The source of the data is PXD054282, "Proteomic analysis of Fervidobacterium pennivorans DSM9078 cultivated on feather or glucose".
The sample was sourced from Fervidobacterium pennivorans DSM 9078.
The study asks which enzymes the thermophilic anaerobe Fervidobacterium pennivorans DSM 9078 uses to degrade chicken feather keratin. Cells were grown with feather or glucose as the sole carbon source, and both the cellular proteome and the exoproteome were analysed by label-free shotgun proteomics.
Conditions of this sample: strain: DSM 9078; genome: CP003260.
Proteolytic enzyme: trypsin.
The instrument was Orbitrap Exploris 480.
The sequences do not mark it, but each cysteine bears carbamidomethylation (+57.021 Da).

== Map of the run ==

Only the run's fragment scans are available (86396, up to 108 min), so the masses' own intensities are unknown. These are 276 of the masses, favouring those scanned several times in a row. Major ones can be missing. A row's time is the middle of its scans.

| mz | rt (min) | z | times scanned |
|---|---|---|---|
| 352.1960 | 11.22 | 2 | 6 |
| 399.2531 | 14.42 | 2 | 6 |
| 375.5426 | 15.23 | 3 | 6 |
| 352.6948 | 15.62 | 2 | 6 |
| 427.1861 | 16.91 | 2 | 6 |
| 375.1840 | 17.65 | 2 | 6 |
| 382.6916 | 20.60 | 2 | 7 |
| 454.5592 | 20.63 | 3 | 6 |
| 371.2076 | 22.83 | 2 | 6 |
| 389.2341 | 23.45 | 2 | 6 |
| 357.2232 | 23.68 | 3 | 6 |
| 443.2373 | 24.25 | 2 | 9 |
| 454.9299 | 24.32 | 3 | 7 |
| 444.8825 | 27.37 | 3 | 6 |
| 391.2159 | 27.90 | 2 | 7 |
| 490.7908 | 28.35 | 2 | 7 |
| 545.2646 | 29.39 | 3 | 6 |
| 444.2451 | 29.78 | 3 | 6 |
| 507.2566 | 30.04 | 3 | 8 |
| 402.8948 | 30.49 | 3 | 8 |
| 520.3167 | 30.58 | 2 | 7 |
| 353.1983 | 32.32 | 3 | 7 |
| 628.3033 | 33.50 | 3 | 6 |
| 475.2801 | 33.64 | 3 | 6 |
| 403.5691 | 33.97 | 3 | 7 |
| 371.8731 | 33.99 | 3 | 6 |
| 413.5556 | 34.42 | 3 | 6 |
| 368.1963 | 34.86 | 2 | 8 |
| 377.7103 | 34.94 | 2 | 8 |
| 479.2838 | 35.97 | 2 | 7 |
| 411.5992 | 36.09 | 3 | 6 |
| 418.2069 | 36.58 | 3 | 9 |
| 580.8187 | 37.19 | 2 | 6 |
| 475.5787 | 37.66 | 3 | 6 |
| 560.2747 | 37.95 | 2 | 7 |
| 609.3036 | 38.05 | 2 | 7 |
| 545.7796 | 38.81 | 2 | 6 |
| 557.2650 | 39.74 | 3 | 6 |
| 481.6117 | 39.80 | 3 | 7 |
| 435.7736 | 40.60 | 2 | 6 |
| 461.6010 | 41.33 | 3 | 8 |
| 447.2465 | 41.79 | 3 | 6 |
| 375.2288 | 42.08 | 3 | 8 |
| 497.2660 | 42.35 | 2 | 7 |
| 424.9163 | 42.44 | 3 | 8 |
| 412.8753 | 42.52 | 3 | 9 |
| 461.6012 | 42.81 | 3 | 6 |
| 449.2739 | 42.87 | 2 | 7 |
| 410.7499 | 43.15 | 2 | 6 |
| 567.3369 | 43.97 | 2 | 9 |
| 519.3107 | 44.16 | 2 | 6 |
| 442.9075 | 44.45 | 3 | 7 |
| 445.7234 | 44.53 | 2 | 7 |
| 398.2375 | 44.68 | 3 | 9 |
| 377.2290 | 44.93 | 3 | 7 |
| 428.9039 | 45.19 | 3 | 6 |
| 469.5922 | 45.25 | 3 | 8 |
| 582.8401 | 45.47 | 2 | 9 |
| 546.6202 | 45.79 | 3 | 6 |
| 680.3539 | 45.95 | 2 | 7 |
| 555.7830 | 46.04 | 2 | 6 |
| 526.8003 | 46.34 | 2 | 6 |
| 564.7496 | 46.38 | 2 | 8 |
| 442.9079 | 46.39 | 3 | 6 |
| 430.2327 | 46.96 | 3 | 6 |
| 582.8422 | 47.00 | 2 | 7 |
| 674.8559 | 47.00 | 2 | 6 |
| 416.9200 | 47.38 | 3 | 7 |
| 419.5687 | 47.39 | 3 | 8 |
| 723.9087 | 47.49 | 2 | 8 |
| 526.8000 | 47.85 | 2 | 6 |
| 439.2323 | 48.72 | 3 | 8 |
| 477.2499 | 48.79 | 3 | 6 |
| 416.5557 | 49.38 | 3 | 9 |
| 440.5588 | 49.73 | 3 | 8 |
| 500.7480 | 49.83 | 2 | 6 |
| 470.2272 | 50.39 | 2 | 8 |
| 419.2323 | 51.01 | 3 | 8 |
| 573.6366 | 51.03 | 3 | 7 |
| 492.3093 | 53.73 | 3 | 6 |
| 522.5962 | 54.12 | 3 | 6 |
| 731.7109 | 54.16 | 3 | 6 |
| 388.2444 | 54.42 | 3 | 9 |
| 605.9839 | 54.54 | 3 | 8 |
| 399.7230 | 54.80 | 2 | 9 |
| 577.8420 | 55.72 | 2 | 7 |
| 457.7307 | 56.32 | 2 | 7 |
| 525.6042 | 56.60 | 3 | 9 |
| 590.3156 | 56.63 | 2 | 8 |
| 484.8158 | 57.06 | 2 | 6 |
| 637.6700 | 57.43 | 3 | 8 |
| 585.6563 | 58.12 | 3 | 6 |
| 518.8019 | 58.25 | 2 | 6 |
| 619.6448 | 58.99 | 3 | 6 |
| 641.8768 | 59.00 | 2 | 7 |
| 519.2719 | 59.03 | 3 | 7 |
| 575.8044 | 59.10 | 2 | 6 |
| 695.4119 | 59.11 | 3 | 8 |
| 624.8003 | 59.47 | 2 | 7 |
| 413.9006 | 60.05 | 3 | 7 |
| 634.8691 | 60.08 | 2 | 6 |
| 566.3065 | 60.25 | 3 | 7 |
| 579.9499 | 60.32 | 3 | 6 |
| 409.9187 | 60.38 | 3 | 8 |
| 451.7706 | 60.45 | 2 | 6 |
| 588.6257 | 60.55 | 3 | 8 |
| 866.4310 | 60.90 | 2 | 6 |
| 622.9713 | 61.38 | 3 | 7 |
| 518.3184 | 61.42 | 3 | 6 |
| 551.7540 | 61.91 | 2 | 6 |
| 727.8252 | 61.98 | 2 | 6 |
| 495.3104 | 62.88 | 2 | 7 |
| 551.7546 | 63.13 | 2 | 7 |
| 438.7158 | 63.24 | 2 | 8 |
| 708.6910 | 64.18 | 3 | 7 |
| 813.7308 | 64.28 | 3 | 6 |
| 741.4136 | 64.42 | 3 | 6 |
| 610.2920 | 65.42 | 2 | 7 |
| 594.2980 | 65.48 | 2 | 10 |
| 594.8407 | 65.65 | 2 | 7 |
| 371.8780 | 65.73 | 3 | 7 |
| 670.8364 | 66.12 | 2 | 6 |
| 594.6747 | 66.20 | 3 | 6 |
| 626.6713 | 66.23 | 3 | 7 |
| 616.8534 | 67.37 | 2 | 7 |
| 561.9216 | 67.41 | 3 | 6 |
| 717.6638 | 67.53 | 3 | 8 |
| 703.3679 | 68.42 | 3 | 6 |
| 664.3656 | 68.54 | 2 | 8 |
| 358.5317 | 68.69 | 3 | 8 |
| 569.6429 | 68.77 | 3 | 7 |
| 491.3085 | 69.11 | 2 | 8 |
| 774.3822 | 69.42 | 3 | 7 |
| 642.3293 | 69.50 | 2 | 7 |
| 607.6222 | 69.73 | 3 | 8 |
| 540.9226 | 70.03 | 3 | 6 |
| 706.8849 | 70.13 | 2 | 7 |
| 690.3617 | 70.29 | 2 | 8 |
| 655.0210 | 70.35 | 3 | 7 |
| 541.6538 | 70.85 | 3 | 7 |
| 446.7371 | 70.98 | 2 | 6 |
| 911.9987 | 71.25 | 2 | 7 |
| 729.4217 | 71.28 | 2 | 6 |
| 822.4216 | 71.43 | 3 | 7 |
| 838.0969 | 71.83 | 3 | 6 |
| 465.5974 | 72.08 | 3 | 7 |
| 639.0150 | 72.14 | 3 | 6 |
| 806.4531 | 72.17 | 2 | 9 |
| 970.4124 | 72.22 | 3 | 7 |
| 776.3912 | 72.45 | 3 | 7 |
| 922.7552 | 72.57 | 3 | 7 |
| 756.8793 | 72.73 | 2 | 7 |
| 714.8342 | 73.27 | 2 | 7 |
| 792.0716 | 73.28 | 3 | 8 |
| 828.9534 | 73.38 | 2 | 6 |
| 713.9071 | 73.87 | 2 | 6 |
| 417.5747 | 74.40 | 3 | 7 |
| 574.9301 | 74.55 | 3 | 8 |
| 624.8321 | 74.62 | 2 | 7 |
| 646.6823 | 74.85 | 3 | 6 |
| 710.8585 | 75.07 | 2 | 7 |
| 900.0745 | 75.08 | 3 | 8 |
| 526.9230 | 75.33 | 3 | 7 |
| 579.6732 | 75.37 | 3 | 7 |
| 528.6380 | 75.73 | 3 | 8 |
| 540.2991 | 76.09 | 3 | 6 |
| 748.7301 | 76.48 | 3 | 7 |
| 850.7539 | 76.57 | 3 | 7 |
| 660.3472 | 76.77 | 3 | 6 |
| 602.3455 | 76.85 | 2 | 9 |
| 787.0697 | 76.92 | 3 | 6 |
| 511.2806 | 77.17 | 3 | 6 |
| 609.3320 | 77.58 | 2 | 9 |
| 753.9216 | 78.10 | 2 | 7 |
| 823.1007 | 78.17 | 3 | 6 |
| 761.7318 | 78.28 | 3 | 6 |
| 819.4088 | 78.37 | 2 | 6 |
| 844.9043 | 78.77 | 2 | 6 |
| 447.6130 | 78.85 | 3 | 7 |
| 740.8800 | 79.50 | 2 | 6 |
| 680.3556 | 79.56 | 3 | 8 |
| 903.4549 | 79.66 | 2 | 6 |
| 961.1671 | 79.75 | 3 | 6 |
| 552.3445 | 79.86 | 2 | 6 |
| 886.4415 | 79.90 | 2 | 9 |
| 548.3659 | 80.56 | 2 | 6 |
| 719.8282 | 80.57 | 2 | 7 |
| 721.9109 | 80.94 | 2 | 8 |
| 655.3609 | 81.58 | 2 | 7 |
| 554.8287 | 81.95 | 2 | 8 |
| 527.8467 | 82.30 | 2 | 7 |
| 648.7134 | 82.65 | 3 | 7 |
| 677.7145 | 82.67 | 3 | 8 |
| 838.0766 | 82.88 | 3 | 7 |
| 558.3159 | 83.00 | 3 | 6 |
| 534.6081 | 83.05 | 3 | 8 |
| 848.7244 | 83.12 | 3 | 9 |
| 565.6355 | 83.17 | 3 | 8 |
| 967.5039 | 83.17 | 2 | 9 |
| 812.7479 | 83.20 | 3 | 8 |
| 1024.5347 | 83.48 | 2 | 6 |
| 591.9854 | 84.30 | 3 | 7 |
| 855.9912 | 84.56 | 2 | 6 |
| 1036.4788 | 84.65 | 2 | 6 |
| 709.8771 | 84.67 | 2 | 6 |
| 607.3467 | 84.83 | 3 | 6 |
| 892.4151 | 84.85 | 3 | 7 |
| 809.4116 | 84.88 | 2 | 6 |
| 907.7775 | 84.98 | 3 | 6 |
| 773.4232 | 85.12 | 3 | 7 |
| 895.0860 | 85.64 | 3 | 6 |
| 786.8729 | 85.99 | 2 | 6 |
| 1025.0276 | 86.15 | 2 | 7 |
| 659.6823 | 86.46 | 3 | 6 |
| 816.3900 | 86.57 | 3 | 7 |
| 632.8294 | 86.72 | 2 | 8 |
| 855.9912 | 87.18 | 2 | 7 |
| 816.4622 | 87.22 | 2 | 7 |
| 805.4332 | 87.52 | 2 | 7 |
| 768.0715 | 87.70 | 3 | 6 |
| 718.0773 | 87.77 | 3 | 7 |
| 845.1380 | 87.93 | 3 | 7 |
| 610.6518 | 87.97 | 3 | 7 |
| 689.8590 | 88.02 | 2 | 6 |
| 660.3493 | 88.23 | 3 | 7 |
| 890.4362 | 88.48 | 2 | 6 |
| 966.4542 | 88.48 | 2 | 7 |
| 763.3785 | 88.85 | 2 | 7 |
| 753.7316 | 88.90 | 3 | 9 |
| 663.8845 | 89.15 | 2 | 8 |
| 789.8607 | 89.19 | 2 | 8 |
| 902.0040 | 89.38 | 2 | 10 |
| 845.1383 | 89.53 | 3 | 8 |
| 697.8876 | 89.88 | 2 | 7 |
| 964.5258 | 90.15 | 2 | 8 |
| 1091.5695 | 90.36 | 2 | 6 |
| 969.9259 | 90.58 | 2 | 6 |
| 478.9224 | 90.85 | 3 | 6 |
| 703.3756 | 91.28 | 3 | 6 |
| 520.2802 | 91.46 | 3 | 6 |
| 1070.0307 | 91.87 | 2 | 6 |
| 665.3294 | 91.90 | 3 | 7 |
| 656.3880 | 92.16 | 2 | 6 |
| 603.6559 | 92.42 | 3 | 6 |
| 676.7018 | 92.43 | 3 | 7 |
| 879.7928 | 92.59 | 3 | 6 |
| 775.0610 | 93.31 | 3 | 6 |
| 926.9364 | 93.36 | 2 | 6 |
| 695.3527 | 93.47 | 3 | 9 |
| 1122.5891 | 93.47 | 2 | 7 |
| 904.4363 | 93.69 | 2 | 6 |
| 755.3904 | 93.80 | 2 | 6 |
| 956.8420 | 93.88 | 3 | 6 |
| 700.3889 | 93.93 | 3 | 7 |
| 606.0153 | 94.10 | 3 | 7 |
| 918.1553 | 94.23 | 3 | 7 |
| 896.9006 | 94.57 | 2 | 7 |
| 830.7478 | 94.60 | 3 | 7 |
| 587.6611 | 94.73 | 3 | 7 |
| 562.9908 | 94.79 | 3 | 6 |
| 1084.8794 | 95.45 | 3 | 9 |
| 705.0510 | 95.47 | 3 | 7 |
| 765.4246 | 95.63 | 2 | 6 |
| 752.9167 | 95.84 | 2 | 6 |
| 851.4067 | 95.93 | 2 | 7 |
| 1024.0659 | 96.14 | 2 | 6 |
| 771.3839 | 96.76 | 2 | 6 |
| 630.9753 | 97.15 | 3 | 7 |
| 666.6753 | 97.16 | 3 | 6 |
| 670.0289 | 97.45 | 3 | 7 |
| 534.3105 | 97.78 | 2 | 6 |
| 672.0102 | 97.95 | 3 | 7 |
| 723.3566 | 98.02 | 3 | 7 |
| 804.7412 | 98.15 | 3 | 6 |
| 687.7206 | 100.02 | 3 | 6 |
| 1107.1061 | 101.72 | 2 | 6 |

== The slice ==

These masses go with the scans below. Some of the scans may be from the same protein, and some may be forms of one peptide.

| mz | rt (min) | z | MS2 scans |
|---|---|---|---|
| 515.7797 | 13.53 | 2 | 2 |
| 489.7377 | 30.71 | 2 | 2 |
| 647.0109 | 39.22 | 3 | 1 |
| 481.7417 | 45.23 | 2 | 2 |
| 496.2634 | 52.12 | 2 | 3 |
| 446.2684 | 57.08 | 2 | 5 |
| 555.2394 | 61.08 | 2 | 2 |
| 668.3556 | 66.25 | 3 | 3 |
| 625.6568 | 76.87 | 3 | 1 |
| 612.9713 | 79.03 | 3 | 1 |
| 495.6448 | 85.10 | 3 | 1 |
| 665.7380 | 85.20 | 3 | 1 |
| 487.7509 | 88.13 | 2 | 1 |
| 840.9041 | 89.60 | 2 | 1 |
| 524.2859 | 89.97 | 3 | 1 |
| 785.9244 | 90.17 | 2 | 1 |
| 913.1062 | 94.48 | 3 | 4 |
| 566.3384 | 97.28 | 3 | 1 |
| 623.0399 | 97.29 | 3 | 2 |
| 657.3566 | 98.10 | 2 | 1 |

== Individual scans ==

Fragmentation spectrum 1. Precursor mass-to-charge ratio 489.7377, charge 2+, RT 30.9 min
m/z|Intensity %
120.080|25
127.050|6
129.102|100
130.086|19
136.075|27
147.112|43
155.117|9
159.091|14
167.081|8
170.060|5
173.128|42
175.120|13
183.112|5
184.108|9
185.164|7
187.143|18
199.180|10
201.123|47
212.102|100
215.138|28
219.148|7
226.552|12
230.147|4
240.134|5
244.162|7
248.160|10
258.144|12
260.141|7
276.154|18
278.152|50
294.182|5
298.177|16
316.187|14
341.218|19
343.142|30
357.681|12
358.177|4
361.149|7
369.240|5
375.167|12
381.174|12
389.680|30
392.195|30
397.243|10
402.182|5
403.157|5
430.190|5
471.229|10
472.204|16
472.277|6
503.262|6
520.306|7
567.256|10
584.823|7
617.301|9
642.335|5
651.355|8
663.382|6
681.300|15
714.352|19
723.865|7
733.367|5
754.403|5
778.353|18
Explained peaks:
ion	m/z
y1-H2O	129.102
y1-NH3	130.086
y1	147.112
immonium W	159.091
a2	173.128
b2-H2O	183.112
b2	201.123
y2-CH4SO	230.147
b3	298.177
y6-CH4SO^2+	357.681
y6^2+	389.680
y4-CH4SO	503.262
y4	567.256
y5-CH4SO	617.301
y5	681.300
y6-CH4SO	714.352
y6	778.353
Candidates, best first: {"LSPNWSM[Oxidation]K": "98%"}
Source protein: GMP synthase [glutamine-hydrolyzing] (guaA, H9UA61)

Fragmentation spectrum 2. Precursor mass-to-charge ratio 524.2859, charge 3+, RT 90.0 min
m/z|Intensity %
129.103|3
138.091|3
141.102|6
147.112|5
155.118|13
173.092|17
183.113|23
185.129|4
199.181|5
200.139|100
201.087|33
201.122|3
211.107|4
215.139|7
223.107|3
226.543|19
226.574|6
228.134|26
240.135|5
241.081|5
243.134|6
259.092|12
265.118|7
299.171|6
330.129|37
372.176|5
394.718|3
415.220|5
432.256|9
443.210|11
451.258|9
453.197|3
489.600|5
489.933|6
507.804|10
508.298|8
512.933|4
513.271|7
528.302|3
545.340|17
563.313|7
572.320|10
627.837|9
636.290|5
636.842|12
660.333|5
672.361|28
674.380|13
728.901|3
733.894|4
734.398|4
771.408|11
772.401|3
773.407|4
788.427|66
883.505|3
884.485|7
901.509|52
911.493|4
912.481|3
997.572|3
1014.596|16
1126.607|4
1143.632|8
Explained peaks:
ion	m/z
y1-H2O	129.103
y1	147.112
internal-AE-CO	173.092
internal-LA	185.129
a2	200.139
internal-AE	201.087
b2-NH3	211.107
internal-EI-CO	215.139
b2	228.134
internal-EE-H2O	241.081
internal-EI	243.134
internal-EE	259.092
b3	299.171
internal-AEE	330.129
internal-EEI	372.176
y6^2+	394.718
y3	432.256
internal-LAEE	443.210
y7^2+	451.258
y8^2+	507.804
y4	545.340
y9-H2O^2+	563.313
y9^2+	572.320
y10-H2O^2+	627.837
y10^2+	636.842
y11^2+	672.361
y5	674.380
y12^2+	728.901
y6	788.427
y7-H2O	883.505
y7-NH3	884.485
y7	901.509
y8-NH3	997.572
y8	1014.596
y9-NH3	1126.607
y9	1143.632
Candidates, best first: {"NLAEEIINELREK": "99%"}
Source protein: GMP synthase [glutamine-hydrolyzing] (guaA, H9UA61)

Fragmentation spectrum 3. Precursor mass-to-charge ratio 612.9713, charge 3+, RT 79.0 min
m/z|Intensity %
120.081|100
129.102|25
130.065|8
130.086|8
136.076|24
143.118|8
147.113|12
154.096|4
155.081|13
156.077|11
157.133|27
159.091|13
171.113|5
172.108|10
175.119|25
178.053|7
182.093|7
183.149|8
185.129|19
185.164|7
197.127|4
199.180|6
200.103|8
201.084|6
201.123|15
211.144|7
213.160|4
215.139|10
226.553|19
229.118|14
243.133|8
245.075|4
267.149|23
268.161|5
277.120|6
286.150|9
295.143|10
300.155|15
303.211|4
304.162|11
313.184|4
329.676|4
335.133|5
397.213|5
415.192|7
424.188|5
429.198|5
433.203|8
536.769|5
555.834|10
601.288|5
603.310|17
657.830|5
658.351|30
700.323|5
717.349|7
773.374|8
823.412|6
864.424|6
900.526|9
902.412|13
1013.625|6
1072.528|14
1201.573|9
Explained peaks:
ion	m/z
immonium F	120.081
y1	175.119
a2	267.149
b2	295.143
internal-LEG	300.155
y2	303.211
y5^2+	329.676
b3	424.188
internal-EGIE	429.198
y9^2+	536.769
y10^2+	601.288
y11^2+	657.830
y5	658.351
y6	773.374
y7	902.412
y9	1072.528
y10	1201.573
Candidates, best first: {"FFEVLEGIEDPEEKR": "99%"}
Source protein: GMP synthase [glutamine-hydrolyzing] (guaA, H9UA61)

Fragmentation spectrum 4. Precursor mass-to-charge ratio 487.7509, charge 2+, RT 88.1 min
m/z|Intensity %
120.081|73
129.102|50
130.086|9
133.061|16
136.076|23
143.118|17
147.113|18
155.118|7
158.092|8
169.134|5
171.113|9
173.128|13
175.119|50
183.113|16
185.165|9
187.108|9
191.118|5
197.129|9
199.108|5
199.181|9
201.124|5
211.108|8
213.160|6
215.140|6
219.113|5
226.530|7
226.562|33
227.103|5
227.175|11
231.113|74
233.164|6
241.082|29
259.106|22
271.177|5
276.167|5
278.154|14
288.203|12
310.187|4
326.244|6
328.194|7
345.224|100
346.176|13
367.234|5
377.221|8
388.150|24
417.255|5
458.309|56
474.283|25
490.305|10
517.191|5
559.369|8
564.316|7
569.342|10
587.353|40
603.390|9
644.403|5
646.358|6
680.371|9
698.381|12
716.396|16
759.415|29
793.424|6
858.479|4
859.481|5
Explained peaks:
ion	m/z
immonium F	120.081
internal-LG-CO	143.118
y1-NH3	158.092
internal-LG	171.113
y1	175.119
a2	231.113
b2	259.106
y2-NH3	271.177
y2	288.203
y3-NH3	328.194
y3	345.224
b3	388.150
y4	458.309
b4	517.191
y5-H2O	569.342
y5	587.353
y6-H2O	698.381
y6	716.396
Candidates, best first: {"[Gln->pyro-Glu]-QFEELGIR": "99%"}
Source protein: GMP synthase [glutamine-hydrolyzing] (guaA, H9UA61)

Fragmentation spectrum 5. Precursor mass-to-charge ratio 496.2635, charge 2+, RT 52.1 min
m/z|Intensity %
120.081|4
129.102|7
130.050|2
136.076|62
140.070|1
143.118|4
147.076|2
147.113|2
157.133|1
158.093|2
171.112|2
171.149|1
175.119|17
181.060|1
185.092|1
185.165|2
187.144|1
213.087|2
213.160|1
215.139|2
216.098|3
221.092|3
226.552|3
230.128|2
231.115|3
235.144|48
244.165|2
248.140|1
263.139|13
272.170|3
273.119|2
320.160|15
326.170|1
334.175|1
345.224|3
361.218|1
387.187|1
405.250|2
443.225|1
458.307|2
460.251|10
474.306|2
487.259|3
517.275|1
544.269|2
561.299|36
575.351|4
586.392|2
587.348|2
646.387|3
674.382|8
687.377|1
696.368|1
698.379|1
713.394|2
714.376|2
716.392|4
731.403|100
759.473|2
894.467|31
Relative to scan 4, the neutral mass is about 17.03 Da heavier. Recurring here: scan 4's y1, y3, y4, y5 and y6.
Explained peaks:
ion	m/z
immonium F	120.081
y1-NH3	158.093
y1	175.119
a2	248.140
y3	345.224
y4	458.307
precursor-H2O^2+	487.259
y5	587.348
y6-H2O	698.379
y6	716.392
Candidates, best first: {"QFEELGIR": "90%"}
Source protein: GMP synthase [glutamine-hydrolyzing] (guaA, H9UA61)
Apparently also in the isolation window: ETLATLVSR [z=2] - y3 361.218, y5 575.351, y6 646.387, y7 759.473

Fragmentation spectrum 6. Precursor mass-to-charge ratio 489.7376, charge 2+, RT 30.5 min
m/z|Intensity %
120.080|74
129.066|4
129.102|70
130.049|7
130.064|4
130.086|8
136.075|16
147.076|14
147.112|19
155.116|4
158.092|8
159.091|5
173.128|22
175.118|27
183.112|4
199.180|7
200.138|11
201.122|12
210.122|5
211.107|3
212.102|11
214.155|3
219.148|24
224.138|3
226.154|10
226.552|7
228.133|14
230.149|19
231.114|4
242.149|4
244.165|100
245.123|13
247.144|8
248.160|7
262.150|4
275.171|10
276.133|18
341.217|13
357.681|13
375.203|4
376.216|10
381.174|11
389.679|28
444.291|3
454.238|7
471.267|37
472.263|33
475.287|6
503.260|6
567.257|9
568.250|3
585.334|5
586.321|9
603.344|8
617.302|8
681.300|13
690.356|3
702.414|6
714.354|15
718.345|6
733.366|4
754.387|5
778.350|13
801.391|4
The same precursor as scan 1 and at about the same time. Shared peaks include that scan's b2, y1, y4, y5, y6 and y6^2+.
Explained peaks:
ion	m/z
y1-H2O	129.102
y1-NH3	130.086
y1	147.112
immonium W	159.091
a2	173.128
b2-H2O	183.112
b2	201.122
y2-CH4SO	230.149
y6-CH4SO^2+	357.681
y3	381.174
y6^2+	389.679
y4-CH4SO	503.260
y4	567.257
y5-CH4SO	617.302
y5	681.300
y6-CH4SO	714.354
y6	778.350
Candidates, best first: {"LSPNWSM[Oxidation]K": "98%"}
Source protein: GMP synthase [glutamine-hydrolyzing] (guaA, H9UA61)

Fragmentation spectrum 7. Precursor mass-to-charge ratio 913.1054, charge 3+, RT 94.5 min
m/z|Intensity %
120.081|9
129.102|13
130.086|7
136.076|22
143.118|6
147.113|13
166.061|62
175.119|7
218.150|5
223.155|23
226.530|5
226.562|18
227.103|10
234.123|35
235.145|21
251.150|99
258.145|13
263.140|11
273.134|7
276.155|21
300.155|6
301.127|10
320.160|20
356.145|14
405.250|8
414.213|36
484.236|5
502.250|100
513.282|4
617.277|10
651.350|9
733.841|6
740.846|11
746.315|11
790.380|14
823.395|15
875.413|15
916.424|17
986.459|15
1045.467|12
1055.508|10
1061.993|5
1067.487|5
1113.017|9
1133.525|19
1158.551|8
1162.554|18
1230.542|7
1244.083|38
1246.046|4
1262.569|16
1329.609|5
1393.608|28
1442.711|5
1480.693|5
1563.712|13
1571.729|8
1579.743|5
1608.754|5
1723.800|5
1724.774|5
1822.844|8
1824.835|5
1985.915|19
Explained peaks:
ion	m/z
immonium F	120.081
y1-H2O	129.102
y1-NH3	130.086
immonium Y	136.076
y1	147.113
a2	223.155
internal-PE	227.103
b2	251.150
y2-H2O	258.145
internal-HY-CO	273.134
y2	276.155
internal-LEG	300.155
internal-HY	301.127
internal-PEE	356.145
b3	414.213
y4-H2O	484.236
y4	502.250
b4	513.282
y5	617.277
b12^2+	740.846
y6	746.315
b13^2+	790.380
y22^3+	875.413
y8	916.424
y9	1045.467
y18^2+	1055.508
y19^2+	1113.017
y10	1158.551
y20^2+	1162.554
y21^2+	1244.083
b12	1480.693
b13	1579.743
Candidates, best first: {"IHYVDASDRFFEVLEGIEDPEEK": "99%"}
Source protein: GMP synthase [glutamine-hydrolyzing] (guaA, H9UA61)
Apparently also in the isolation window: YVGIMEFYGDTEFVR [z=2] - y1 175.119, b2 263.140, b3 320.160, y5 651.350, y7 823.395, y8 986.459, y9 1133.525, y10 1262.569, y11 1393.608, y13 1563.712

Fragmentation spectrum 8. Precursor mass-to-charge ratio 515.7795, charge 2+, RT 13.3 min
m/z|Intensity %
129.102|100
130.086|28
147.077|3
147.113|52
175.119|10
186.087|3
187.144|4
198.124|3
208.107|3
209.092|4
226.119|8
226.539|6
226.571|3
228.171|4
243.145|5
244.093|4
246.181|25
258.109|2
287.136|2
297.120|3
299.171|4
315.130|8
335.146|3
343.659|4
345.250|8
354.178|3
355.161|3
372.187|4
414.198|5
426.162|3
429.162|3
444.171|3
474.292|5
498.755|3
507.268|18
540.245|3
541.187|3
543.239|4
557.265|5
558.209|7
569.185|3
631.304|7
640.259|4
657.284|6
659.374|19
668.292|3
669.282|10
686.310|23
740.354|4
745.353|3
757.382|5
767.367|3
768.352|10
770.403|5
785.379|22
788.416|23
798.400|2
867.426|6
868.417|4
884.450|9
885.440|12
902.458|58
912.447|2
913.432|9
Explained peaks:
ion	m/z
y1-H2O	129.102
y1-NH3	130.086
y1	147.113
internal-GQ	186.087
b2-NH3	226.119
y2-H2O	228.171
b2	243.145
internal-NE	244.093
y2	246.181
internal-QE	258.109
internal-EGQ-H2O	297.120
internal-EGQ	315.130
b6-NH3^2+	335.146
b6^2+	343.659
y3	345.250
b3-H2O	354.178
b3-NH3	355.161
b3	372.187
internal-GQEV	414.198
internal-EGQE	444.171
y4	474.292
precursor-NH3^2+	507.268
b5-NH3	540.245
b5	557.265
y6	659.374
b6-NH3	669.282
b6	686.310
a7	757.382
b7-H2O	767.367
b7-NH3	768.352
y7-H2O	770.403
b7	785.379
y7	788.416
b8-NH3	867.426
b8	884.450
y8-NH3	885.440
y8	902.458
Candidates, best first: {"KNEGQEVVK": "99%"}
Source protein: GMP synthase [glutamine-hydrolyzing] (guaA, H9UA61)

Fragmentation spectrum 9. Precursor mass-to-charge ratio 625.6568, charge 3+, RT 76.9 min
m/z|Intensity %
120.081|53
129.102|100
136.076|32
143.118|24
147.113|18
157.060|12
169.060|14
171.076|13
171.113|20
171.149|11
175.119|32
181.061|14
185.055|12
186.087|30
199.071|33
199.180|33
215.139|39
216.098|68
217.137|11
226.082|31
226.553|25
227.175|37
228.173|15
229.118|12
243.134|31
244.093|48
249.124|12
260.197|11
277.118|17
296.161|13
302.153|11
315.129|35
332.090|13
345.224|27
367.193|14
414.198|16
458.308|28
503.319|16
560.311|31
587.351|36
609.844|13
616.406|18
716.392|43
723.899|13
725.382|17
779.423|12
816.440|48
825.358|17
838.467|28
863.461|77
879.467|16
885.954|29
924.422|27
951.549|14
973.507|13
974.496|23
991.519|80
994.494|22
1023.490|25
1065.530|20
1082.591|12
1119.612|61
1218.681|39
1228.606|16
Relative to scan 5, the neutral mass is about 883.44 Da heavier. Shared peaks include that scan's y1, y3, y4, y5 and y6.
Explained peaks:
ion	m/z
immonium F	120.081
internal-LG-CO	143.118
internal-LG	171.113
y1	175.119
internal-GQ	186.087
internal-EL-CO	215.139
a2	216.098
b2-H2O	226.082
internal-EV	229.118
internal-EL	243.134
b2	244.093
internal-FE-CO	249.124
internal-FE	277.118
internal-EGQ	315.129
y3	345.224
internal-GQEV	414.198
y4	458.308
y9^2+	560.311
y5	587.351
y10^2+	609.844
y6	716.392
y12^2+	723.899
y13-NH3^2+	779.423
y14^2+	816.440
y7	863.461
y8-H2O	973.507
y8-NH3	974.496
y8	991.519
b9-H2O	994.494
y9	1119.612
y10	1218.681
Candidates, best first: {"NEGQEVVKQFEELGIR": "99%"}
Source protein: GMP synthase [glutamine-hydrolyzing] (guaA, H9UA61)

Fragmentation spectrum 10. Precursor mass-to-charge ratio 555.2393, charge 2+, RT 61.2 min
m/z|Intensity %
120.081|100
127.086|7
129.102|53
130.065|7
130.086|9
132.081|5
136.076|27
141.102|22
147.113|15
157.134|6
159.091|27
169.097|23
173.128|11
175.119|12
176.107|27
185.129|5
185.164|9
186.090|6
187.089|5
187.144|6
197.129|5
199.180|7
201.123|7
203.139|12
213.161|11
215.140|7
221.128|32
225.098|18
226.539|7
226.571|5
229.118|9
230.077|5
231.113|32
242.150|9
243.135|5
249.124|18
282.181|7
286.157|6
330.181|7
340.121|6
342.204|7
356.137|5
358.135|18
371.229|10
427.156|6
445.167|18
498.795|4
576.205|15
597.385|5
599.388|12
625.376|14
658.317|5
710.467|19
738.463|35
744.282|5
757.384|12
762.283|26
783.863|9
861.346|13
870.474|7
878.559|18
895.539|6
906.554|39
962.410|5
Explained peaks:
ion	m/z
immonium F	120.081
immonium W	159.091
a2	221.128
b2-H2O	231.113
b2	249.124
b3-H2O	330.181
y3-H2O	340.121
internal-MSH	356.137
y3	358.135
y4-H2O	427.156
y4	445.167
y5	576.205
y6-H2O	744.282
y6	762.283
y7	861.346
y8	962.410
Candidates, best first: {"FTVWMSHSD": "99%"}
Source protein: GMP synthase [glutamine-hydrolyzing] (guaA, H9UA61)

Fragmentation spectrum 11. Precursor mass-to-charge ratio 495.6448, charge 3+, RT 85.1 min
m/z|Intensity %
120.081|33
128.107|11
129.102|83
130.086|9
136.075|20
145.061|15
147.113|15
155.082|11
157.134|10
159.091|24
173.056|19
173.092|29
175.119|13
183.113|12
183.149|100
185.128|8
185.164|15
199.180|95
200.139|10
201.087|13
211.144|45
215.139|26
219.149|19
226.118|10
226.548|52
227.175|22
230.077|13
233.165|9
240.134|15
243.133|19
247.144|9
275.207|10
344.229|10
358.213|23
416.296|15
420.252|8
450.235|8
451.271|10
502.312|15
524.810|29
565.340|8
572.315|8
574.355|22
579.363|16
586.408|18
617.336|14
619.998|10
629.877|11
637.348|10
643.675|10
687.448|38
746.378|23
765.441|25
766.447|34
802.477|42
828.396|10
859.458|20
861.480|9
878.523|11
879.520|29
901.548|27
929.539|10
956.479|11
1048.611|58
Explained peaks:
ion	m/z
immonium F	120.081
y1-H2O	129.102
y1-NH3	130.086
y1	147.113
a2	199.180
y3-NH3^2+	200.139
b2	227.175
y6^2+	344.229
internal-PIF	358.213
y3	416.296
y11^3+	420.252
y8^2+	451.271
y9^2+	524.810
y5	586.408
y11^2+	629.877
y6	687.448
y7	802.477
y8	901.548
y9	1048.611
Candidates, best first: {"LIPIFVDTGLLRK": "99%"}
Source protein: GMP synthase [glutamine-hydrolyzing] (guaA, H9UA61)
Apparently also in the isolation window: DGGMEIIWYLRK [z=3] - b2 173.056, b3 230.077, y4 579.363, y5 765.441, y6 878.523

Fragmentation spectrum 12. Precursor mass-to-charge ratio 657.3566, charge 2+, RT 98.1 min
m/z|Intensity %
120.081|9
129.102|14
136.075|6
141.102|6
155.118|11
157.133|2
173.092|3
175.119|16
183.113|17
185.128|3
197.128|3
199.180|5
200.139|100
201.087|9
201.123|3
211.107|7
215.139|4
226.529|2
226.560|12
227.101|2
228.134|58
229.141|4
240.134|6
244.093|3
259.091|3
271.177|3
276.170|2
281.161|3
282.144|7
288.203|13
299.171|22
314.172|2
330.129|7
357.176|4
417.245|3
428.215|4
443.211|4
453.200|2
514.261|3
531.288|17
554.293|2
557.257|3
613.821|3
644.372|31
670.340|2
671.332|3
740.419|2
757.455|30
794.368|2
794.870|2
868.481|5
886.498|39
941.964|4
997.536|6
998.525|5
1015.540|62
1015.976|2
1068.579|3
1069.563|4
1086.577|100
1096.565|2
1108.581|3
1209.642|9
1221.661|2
Explained peaks:
ion	m/z
internal-LA-CO	157.133
internal-AE-CO	173.092
y1	175.119
internal-LA	185.128
a2	200.139
internal-AE	201.087
b2-NH3	211.107
b2	228.134
internal-NE	244.093
internal-EE	259.091
a3	271.177
b3-H2O	281.161
b3-NH3	282.144
y2	288.203
b3	299.171
internal-LAE	314.172
internal-AEE	330.129
internal-INE	357.176
y3	417.245
b4	428.215
internal-LAEE	443.211
y4-NH3	514.261
y4	531.288
b5	557.257
y5	644.372
b6	670.340
y6	757.455
y7-H2O	868.481
y7	886.498
y8-H2O	997.536
y8	1015.540
y9	1086.577
Candidates, best first: {"NLAEEIINELR": "50%", "NLAEELINELR": "50%"}
Source protein: GMP synthase [glutamine-hydrolyzing] (guaA, H9UA61)

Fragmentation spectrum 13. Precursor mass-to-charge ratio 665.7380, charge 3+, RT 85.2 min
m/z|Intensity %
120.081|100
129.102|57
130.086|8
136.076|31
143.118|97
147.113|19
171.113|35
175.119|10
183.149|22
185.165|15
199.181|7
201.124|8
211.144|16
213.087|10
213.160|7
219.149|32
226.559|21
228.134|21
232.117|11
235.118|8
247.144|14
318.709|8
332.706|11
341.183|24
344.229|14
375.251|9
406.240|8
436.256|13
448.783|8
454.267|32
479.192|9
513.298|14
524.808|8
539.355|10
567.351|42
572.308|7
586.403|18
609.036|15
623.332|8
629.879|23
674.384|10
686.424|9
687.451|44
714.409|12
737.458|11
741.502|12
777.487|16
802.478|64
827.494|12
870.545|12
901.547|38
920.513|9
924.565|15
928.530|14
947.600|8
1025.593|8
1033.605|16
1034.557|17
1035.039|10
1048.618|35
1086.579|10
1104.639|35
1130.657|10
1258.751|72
Relative to scan 11, this peptide measures about 510.28 Da heavier. The peaks in common include scan 11's y5, y6, y6^2+, y7, y8, y9, y9^2+ and y11^2+. Moved by the same mass: that scan's b2 to 737.458 (b7 here).
Explained peaks:
ion	m/z
immonium F	120.081
y1-H2O	129.102
y1-NH3	130.086
a2	143.118
y1	147.113
b2	171.113
internal-IP-CO	183.149
internal-IP	211.144
internal-PD	213.087
b5-H2O^2+	247.144
internal-PDK	341.183
y6^2+	344.229
internal-PDKL	454.267
y9^2+	524.808
internal-PDKLI	567.351
internal-PIFVD	572.308
y5	586.403
y16^3+	609.036
y11^2+	629.879
y12^2+	686.424
y6	687.451
b7	737.458
y7	802.478
y8	901.547
b9	947.600
y9	1048.618
y11	1258.751
Candidates, best first: {"AVPDKLIPIFVDTGLLRK": "99%"}
Source protein: GMP synthase [glutamine-hydrolyzing] (guaA, H9UA61)

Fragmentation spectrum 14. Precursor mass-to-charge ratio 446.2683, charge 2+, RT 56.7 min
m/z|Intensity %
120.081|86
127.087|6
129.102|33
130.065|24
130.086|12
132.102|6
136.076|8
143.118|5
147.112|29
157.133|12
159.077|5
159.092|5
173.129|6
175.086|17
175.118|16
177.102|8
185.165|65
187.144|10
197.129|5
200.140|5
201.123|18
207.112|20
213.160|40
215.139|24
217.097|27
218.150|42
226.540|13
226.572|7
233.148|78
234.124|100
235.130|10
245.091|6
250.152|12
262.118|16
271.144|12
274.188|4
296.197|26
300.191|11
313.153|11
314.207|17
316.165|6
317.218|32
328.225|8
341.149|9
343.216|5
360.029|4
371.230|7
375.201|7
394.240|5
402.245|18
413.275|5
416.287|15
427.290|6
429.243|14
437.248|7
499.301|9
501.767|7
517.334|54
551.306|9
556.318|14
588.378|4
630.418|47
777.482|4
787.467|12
Explained peaks:
ion	m/z
immonium F	120.081
y1-H2O	129.102
y1-NH3	130.086
y1	147.112
internal-LT-CO	187.144
internal-LT-H2O	197.129
y2-H2O	200.140
y2-NH3	201.123
internal-LT	215.139
y2	218.150
a2	234.124
b2-NH3	245.091
b2	262.118
internal-LTV-H2O	296.197
y3-NH3	300.191
internal-LTV	314.207
y3	317.218
internal-TVVA	371.230
b3	375.201
internal-LTVV	413.275
y4	416.287
y5	517.334
y6	630.418
y7	777.482
Candidates, best first: {"NFLTVVAK": "99%"}
Source protein: GMP synthase [glutamine-hydrolyzing] (guaA, H9UA61)

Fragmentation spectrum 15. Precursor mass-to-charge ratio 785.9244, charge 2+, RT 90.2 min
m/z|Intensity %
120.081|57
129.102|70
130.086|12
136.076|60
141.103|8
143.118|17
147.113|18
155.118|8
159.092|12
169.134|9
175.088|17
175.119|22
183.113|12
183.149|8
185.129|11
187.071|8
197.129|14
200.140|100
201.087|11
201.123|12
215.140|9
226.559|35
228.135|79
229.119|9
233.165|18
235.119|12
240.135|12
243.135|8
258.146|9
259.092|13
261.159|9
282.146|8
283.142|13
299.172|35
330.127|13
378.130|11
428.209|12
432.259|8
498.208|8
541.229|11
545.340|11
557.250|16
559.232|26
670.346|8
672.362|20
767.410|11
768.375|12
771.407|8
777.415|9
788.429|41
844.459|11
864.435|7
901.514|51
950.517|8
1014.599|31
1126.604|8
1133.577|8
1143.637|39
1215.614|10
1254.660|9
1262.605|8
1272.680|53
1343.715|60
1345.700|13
Same neutral mass as scan 2, at another charge and at about the same time. The peaks in common include that scan's y1, y3, y4, y6, y7, y8, y9 and y11^2+.
Explained peaks:
ion	m/z
y1-H2O	129.102
y1-NH3	130.086
y1	147.113
internal-LA	185.129
a2	200.140
internal-AE	201.087
internal-EI-CO	215.140
b2	228.135
internal-EI	243.135
y2-H2O	258.146
internal-EE	259.092
b3-NH3	282.146
b3	299.172
b4	428.209
y3	432.259
y4	545.340
b5	557.250
b6	670.346
y11^2+	672.362
y6-NH3	771.407
precursor-NH3^2+	777.415
y6	788.429
y7	901.514
y8	1014.599
y9-NH3	1126.604
y9	1143.637
y10-H2O	1254.660
y10	1272.680
y11	1343.715
Candidates, best first: {"NLAEEIINELREK": "99%"}
Source protein: GMP synthase [glutamine-hydrolyzing] (guaA, H9UA61)

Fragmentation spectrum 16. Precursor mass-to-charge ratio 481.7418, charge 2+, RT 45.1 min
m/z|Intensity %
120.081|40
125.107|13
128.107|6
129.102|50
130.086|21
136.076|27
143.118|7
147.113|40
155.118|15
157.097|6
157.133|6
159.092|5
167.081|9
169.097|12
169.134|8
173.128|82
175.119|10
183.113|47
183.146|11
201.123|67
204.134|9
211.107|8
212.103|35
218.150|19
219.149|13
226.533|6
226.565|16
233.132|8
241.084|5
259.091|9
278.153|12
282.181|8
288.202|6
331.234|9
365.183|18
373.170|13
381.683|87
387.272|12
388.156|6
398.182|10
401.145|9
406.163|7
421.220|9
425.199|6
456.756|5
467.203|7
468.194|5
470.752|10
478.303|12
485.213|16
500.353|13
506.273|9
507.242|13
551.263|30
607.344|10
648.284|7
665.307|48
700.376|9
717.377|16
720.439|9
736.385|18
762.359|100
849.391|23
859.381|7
Against scan 6, this peptide measures about 15.99 Da lighter. Recurring here: that scan's b2 and y1. Moved by the same mass, divided by the ion's charge: that scan's y3 to 365.183, y4 to 551.263, y5 to 665.307, y6 to 762.359, y6^2+ to 381.683.
Explained peaks:
ion	m/z
y1-H2O	129.102
y1-NH3	130.086
y1	147.113
immonium W	159.092
a2	173.128
b2-H2O	183.113
b2	201.123
internal-PN	212.103
y2	278.153
y3	365.183
y6-NH3^2+	373.170
y6^2+	381.683
internal-PNW	398.182
y7^2+	425.199
internal-SPNW	485.213
y4	551.263
y5-NH3	648.284
y5	665.307
y6	762.359
y7	849.391
Candidates, best first: {"LSPNWSMK": "99%"}
Source protein: GMP synthase [glutamine-hydrolyzing] (guaA, H9UA61)

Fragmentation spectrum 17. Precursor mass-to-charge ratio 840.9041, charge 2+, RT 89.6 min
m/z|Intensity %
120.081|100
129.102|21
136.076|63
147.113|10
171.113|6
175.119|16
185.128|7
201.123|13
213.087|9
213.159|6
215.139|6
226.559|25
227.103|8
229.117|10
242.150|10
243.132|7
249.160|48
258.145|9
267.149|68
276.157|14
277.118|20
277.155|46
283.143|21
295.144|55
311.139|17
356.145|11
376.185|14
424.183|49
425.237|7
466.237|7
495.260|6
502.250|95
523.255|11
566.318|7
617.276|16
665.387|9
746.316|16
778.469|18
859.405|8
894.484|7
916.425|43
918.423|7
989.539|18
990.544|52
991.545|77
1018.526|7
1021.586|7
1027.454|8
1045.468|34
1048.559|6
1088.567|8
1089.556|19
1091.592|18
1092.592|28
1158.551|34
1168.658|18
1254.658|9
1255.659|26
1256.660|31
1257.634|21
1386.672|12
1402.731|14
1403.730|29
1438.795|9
Relative to scan 3, the neutral mass is about 156.10 Da lighter. Shared peaks include scan 3's b2 and b3. Moved by the same mass: that scan's y2 to 147.113 (y1 here), y5 to 502.250 (y4 here), y6 to 617.276 (y5 here), y7 to 746.316 (y6 here), y9 to 916.425 (y8 here).
Explained peaks:
ion	m/z
immonium F	120.081
y1-H2O	129.102
y1	147.113
internal-GI	171.113
internal-EV-CO	201.123
internal-DP	213.087
internal-VL	213.159
internal-LE-CO	215.139
internal-PE	227.103
internal-EV	229.117
internal-LE	243.132
y2-H2O	258.145
a2	267.149
y2	276.157
internal-FE	277.118
b2	295.144
internal-PEE	356.145
internal-FEV	376.185
b3	424.183
a4	495.260
y4	502.250
b4	523.255
y5	617.276
y6	746.316
y7	859.405
y8	916.425
y9-H2O	1027.454
y9	1045.468
y10	1158.551
y12	1386.672
Candidates, best first: {"FFEVLEGIEDPEEK": "99%"}
Source protein: GMP synthase [glutamine-hydrolyzing] (guaA, H9UA61)

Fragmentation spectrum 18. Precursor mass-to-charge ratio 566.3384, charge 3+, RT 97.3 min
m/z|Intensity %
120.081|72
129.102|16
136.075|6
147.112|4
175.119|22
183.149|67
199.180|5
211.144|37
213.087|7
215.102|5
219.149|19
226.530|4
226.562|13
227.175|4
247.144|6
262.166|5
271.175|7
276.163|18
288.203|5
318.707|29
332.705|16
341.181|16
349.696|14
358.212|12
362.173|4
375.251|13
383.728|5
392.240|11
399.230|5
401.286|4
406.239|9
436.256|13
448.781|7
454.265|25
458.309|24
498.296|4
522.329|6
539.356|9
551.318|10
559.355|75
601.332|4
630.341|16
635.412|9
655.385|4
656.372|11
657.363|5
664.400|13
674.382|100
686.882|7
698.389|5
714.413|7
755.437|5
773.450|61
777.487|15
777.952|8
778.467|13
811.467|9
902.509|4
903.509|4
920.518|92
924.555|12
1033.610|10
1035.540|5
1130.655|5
Explained peaks:
ion	m/z
immonium F	120.081
y1	175.119
internal-IP-CO	183.149
internal-LI-CO	199.180
internal-IP	211.144
b2	213.087
internal-VD	215.102
internal-FV-CO	219.149
internal-LI	227.175
internal-FV	247.144
y2-NH3	271.175
y2	288.203
b6^2+	332.705
b3	341.181
internal-PIF	358.212
internal-FVD	362.173
y3	401.286
b4-H2O	436.256
b4	454.265
y4	458.309
y5	559.355
y6-H2O	656.372
b6	664.400
y6	674.382
y7-H2O	755.437
y7	773.450
b7	777.487
y8-H2O	902.509
y8-H2O 13C	903.509
y8	920.518
b8	924.555
y9	1033.610
y10	1130.655
Candidates, best first: {"PDKLIPIFVDTGLLR": "99%"}
Source protein: GMP synthase [glutamine-hydrolyzing] (guaA, H9UA61)

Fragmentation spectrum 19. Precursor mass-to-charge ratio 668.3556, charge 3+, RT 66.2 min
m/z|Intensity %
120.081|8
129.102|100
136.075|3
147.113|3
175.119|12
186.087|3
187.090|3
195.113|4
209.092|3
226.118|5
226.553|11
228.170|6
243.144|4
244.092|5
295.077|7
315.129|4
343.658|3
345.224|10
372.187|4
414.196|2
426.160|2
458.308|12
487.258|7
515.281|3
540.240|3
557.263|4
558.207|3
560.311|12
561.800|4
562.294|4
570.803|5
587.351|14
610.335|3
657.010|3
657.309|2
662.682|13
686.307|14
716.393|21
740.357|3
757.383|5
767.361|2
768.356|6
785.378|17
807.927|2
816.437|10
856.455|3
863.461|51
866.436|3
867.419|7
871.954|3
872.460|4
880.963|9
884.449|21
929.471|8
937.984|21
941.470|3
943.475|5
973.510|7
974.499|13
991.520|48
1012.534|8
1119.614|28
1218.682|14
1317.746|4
Against scan 9, the neutral mass is about 128.10 Da heavier. Shared peaks include scan 9's y5, y6, y7, y8, y9, y9^2+, y10 and y14^2+. Shifted by that mass: that scan's b2 to 372.187 (b3 here).
Explained peaks:
ion	m/z
immonium F	120.081
y1	175.119
internal-GQ	186.087
b2-NH3	226.118
internal-VK	228.170
b2	243.144
internal-NE	244.092
internal-EGQ	315.129
b6^2+	343.658
y3	345.224
b3	372.187
internal-GQEV	414.196
y4	458.308
y8-H2O^2+	487.258
b5-NH3	540.240
b5	557.263
y9^2+	560.311
b10-H2O^2+	561.800
b10-NH3^2+	562.294
b10^2+	570.803
y5	587.351
precursor-NH3^3+	662.682
b6	686.307
y6	716.393
a7	757.383
b7-H2O	767.361
b7-NH3	768.356
b7	785.378
y14-NH3^2+	807.927
y14^2+	816.437
a8	856.455
y7	863.461
b8-H2O	866.436
b8-NH3	867.419
y15-H2O^2+	871.954
y15-H2O^2+ 13C	872.460
y15^2+	880.963
b8	884.449
y16-NH3^2+	929.471
y16^2+	937.984
y8-H2O	973.510
y8-NH3	974.499
y8	991.520
b9	1012.534
y9	1119.614
y10	1218.682
y11	1317.746
Candidates, best first: {"KNEGQEVVKQFEELGIR": "99%"}
Source protein: GMP synthase [glutamine-hydrolyzing] (guaA, H9UA61)

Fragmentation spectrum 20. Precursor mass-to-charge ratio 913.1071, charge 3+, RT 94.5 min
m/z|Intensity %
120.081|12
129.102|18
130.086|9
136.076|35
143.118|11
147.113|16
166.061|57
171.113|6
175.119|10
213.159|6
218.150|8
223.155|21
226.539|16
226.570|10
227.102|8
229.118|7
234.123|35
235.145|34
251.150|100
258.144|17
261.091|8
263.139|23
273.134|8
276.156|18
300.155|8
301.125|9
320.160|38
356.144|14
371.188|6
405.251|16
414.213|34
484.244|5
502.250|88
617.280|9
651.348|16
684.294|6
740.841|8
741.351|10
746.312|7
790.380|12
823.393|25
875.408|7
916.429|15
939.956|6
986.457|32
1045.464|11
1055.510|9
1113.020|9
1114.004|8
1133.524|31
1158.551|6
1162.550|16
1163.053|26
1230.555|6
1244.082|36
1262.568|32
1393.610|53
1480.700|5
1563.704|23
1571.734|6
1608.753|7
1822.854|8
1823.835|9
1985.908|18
Same precursor as scan 7 and at about the same time. The peaks in common include scan 7's y8, y9, y10, y18^2+, y19^2+, y20^2+, y21^2+ and y22^3+.
Explained peaks:
ion	m/z
immonium F	120.081
y1-H2O	129.102
y1-NH3	130.086
immonium Y	136.076
internal-GI-CO	143.118
y1	147.113
internal-GI	171.113
internal-VL	213.159
a2	223.155
internal-PE	227.102
internal-EV	229.118
b2	251.150
y2-H2O	258.144
y2	276.156
internal-LEG	300.155
internal-PEE	356.144
b3	414.213
y4-H2O	484.244
y4	502.250
y5	617.280
b12^2+	740.841
y6	746.312
b13^2+	790.380
y22^3+	875.408
y8	916.429
b16^2+	939.956
y9	1045.464
y18^2+	1055.510
y19^2+	1113.020
y10	1158.551
y20^2+	1162.550
y20^2+ 13C	1163.053
y21^2+	1244.082
b12	1480.700
Candidates, best first: {"IHYVDASDRFFEVLEGIEDPEEK": "99%"}
Source protein: GMP synthase [glutamine-hydrolyzing] (guaA, H9UA61)
Apparently also in the isolation window: YVGIMEFYGDTEFVR [z=2] - y1 175.119, b2 263.139, b3 320.160, y5 651.348, y7 823.393, y8 986.457, y9 1133.524, y10 1262.568, y11 1393.610, y13 1563.704

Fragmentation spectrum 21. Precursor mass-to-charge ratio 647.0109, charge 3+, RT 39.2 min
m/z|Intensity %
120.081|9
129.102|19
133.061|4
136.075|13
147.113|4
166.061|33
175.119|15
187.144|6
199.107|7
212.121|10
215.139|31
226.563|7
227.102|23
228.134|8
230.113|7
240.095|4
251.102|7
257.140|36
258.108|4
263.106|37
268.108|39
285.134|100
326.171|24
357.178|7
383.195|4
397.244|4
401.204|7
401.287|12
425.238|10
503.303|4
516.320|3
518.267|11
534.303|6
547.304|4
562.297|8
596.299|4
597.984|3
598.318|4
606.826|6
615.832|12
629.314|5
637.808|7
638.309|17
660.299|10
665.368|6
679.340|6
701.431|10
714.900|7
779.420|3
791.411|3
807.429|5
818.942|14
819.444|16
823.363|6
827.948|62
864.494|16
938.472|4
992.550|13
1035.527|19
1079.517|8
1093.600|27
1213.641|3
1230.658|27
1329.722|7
Explained peaks:
ion	m/z
immonium F	120.081
immonium Y	136.075
y1	175.119
internal-PE-CO	199.107
internal-PE	227.102
internal-TQ	230.113
a2	257.140
b2	285.134
internal-PEV	326.171
y3	401.287
internal-PEVV	425.238
y9^2+	547.304
internal-PEVVH	562.297
y15^3+	597.984
y15^3+ 13C	598.318
y10-H2O^2+	606.826
y10^2+	615.832
y11^2+	665.368
y6	701.431
y12^2+	714.900
y13^2+	779.420
y14-H2O^2+	818.942
y14-H2O^2+ 13C	819.444
y14^2+	827.948
y7	864.494
y8	992.550
y9	1093.600
y10-NH3	1213.641
y10	1230.658
y11	1329.722
Candidates, best first: {"FHPEVVHTQYGKDILR": "99%"}
Source protein: GMP synthase [glutamine-hydrolyzing] (guaA, H9UA61)

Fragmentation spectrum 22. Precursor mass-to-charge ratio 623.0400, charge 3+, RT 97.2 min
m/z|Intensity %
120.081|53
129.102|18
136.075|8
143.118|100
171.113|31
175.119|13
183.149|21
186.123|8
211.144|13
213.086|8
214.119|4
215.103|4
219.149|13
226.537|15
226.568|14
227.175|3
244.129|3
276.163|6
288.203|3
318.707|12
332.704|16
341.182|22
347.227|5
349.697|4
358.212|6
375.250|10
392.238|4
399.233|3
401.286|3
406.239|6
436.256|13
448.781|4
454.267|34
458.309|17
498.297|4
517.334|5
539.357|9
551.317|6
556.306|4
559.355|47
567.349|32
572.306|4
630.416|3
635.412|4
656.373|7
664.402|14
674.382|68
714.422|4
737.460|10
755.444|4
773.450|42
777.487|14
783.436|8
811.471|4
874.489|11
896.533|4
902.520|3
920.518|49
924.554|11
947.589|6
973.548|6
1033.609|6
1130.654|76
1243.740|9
Relative to scan 13, the neutral mass is about 128.09 Da lighter. The peaks in common include scan 13's b2, b7 and b9. Moved by the same mass: scan 13's y5 to 458.309 (y4 here), y6 to 559.355 (y5 here), y7 to 674.382 (y6 here), y8 to 773.450 (y7 here), y9 to 920.518 (y8 here).
Explained peaks:
ion	m/z
immonium F	120.081
a2	143.118
b2	171.113
y1	175.119
internal-IP-CO	183.149
internal-IP	211.144
internal-PD	213.086
internal-VD	215.103
internal-LI	227.175
internal-DK	244.129
y2	288.203
internal-PDK	341.182
internal-PIF	358.212
y3	401.286
internal-PDKL	454.267
y4	458.309
y5	559.355
internal-PDKLI	567.349
internal-PIFVD	572.306
y6-H2O	656.373
internal-PDKLIP	664.402
y6	674.382
b7	737.460
y7-H2O	755.444
y7	773.450
y8	920.518
b9	947.589
y9	1033.609
y10	1130.654
y11	1243.740
Candidates, best first: {"AVPDKLIPIFVDTGLLR": "99%"}
Source protein: GMP synthase [glutamine-hydrolyzing] (guaA, H9UA61)

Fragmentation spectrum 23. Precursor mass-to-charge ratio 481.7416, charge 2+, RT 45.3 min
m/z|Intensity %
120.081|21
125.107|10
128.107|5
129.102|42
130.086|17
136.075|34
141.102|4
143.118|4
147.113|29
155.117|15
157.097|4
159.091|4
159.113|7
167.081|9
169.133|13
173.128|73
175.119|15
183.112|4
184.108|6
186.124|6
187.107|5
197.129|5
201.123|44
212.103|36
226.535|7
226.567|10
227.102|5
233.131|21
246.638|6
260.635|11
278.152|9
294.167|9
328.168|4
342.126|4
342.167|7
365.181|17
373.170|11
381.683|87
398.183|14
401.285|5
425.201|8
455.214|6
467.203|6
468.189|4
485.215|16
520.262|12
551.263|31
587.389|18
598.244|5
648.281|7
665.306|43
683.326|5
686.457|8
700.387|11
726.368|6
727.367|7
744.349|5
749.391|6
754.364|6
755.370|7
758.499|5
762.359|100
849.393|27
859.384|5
The same precursor as scan 16 and at about the same time. Recurring here: scan 16's y2, y3, y4, y5, y6, y6^2+, y7 and y7^2+.
Explained peaks:
ion	m/z
y1-H2O	129.102
y1-NH3	130.086
y1	147.113
immonium W	159.091
a2	173.128
b2-H2O	183.112
internal-PN-CO	184.108
b2	201.123
internal-PN	212.103
y2	278.152
y3	365.181
y6-NH3^2+	373.170
y6^2+	381.683
internal-PNW	398.183
y7^2+	425.201
internal-SPNW	485.215
y4	551.263
y5-NH3	648.281
y5	665.306
y6-H2O	744.349
y6	762.359
y7	849.393
Candidates, best first: {"LSPNWSMK": "99%"}
Source protein: GMP synthase [glutamine-hydrolyzing] (guaA, H9UA61)
Apparently also in the isolation window: RHPEYAVSVLLR [z=3] - y1 175.119, b2 294.167, y3 401.285, b4 520.262, y5 587.389, b5 683.326, y6 686.457, b6 754.364

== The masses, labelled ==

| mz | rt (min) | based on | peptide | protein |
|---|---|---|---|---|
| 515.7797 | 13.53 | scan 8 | KNEGQEVVK | guaA |
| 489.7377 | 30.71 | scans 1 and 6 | LSPNWSM[Oxidation]K | guaA |
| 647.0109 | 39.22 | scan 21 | FHPEVVHTQYGKDILR | guaA |
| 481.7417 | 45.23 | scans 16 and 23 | LSPNWSMK | guaA |
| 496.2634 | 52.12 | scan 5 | QFEELGIR | guaA |
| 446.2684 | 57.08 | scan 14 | NFLTVVAK | guaA |
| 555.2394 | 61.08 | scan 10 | FTVWMSHSD | guaA |
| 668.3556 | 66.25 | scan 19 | KNEGQEVVKQFEELGIR | guaA |
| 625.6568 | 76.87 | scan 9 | NEGQEVVKQFEELGIR | guaA |
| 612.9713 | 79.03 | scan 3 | FFEVLEGIEDPEEKR | guaA |
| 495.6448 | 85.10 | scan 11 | LIPIFVDTGLLRK | guaA |
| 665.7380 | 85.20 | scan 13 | AVPDKLIPIFVDTGLLRK | guaA |
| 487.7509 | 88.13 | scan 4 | [Gln->pyro-Glu]-QFEELGIR | guaA |
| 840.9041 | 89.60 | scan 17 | FFEVLEGIEDPEEK | guaA |
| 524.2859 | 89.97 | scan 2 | NLAEEIINELREK | guaA |
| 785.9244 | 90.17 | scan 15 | NLAEEIINELREK | guaA |
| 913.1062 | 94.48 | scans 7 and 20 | IHYVDASDRFFEVLEGIEDPEEK | guaA |
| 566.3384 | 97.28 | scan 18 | PDKLIPIFVDTGLLR | guaA |
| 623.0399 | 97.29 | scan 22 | AVPDKLIPIFVDTGLLR | guaA |
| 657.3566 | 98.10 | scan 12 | NLAEEIINELR (I or L uncertain) | guaA |

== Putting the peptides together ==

- Scans 1, 2, 3, 4, 5, 6, 7, 8, 9, 10, 11, 12, 13, 14, 15, 16, 17, 18, 19, 20, 21, 22 and 23: 17 peptides of GMP synthase [glutamine-hydrolyzing] (guaA, H9UA61). These scans cover residues 125-133, 168-212 and 237-294 of its 515 residues.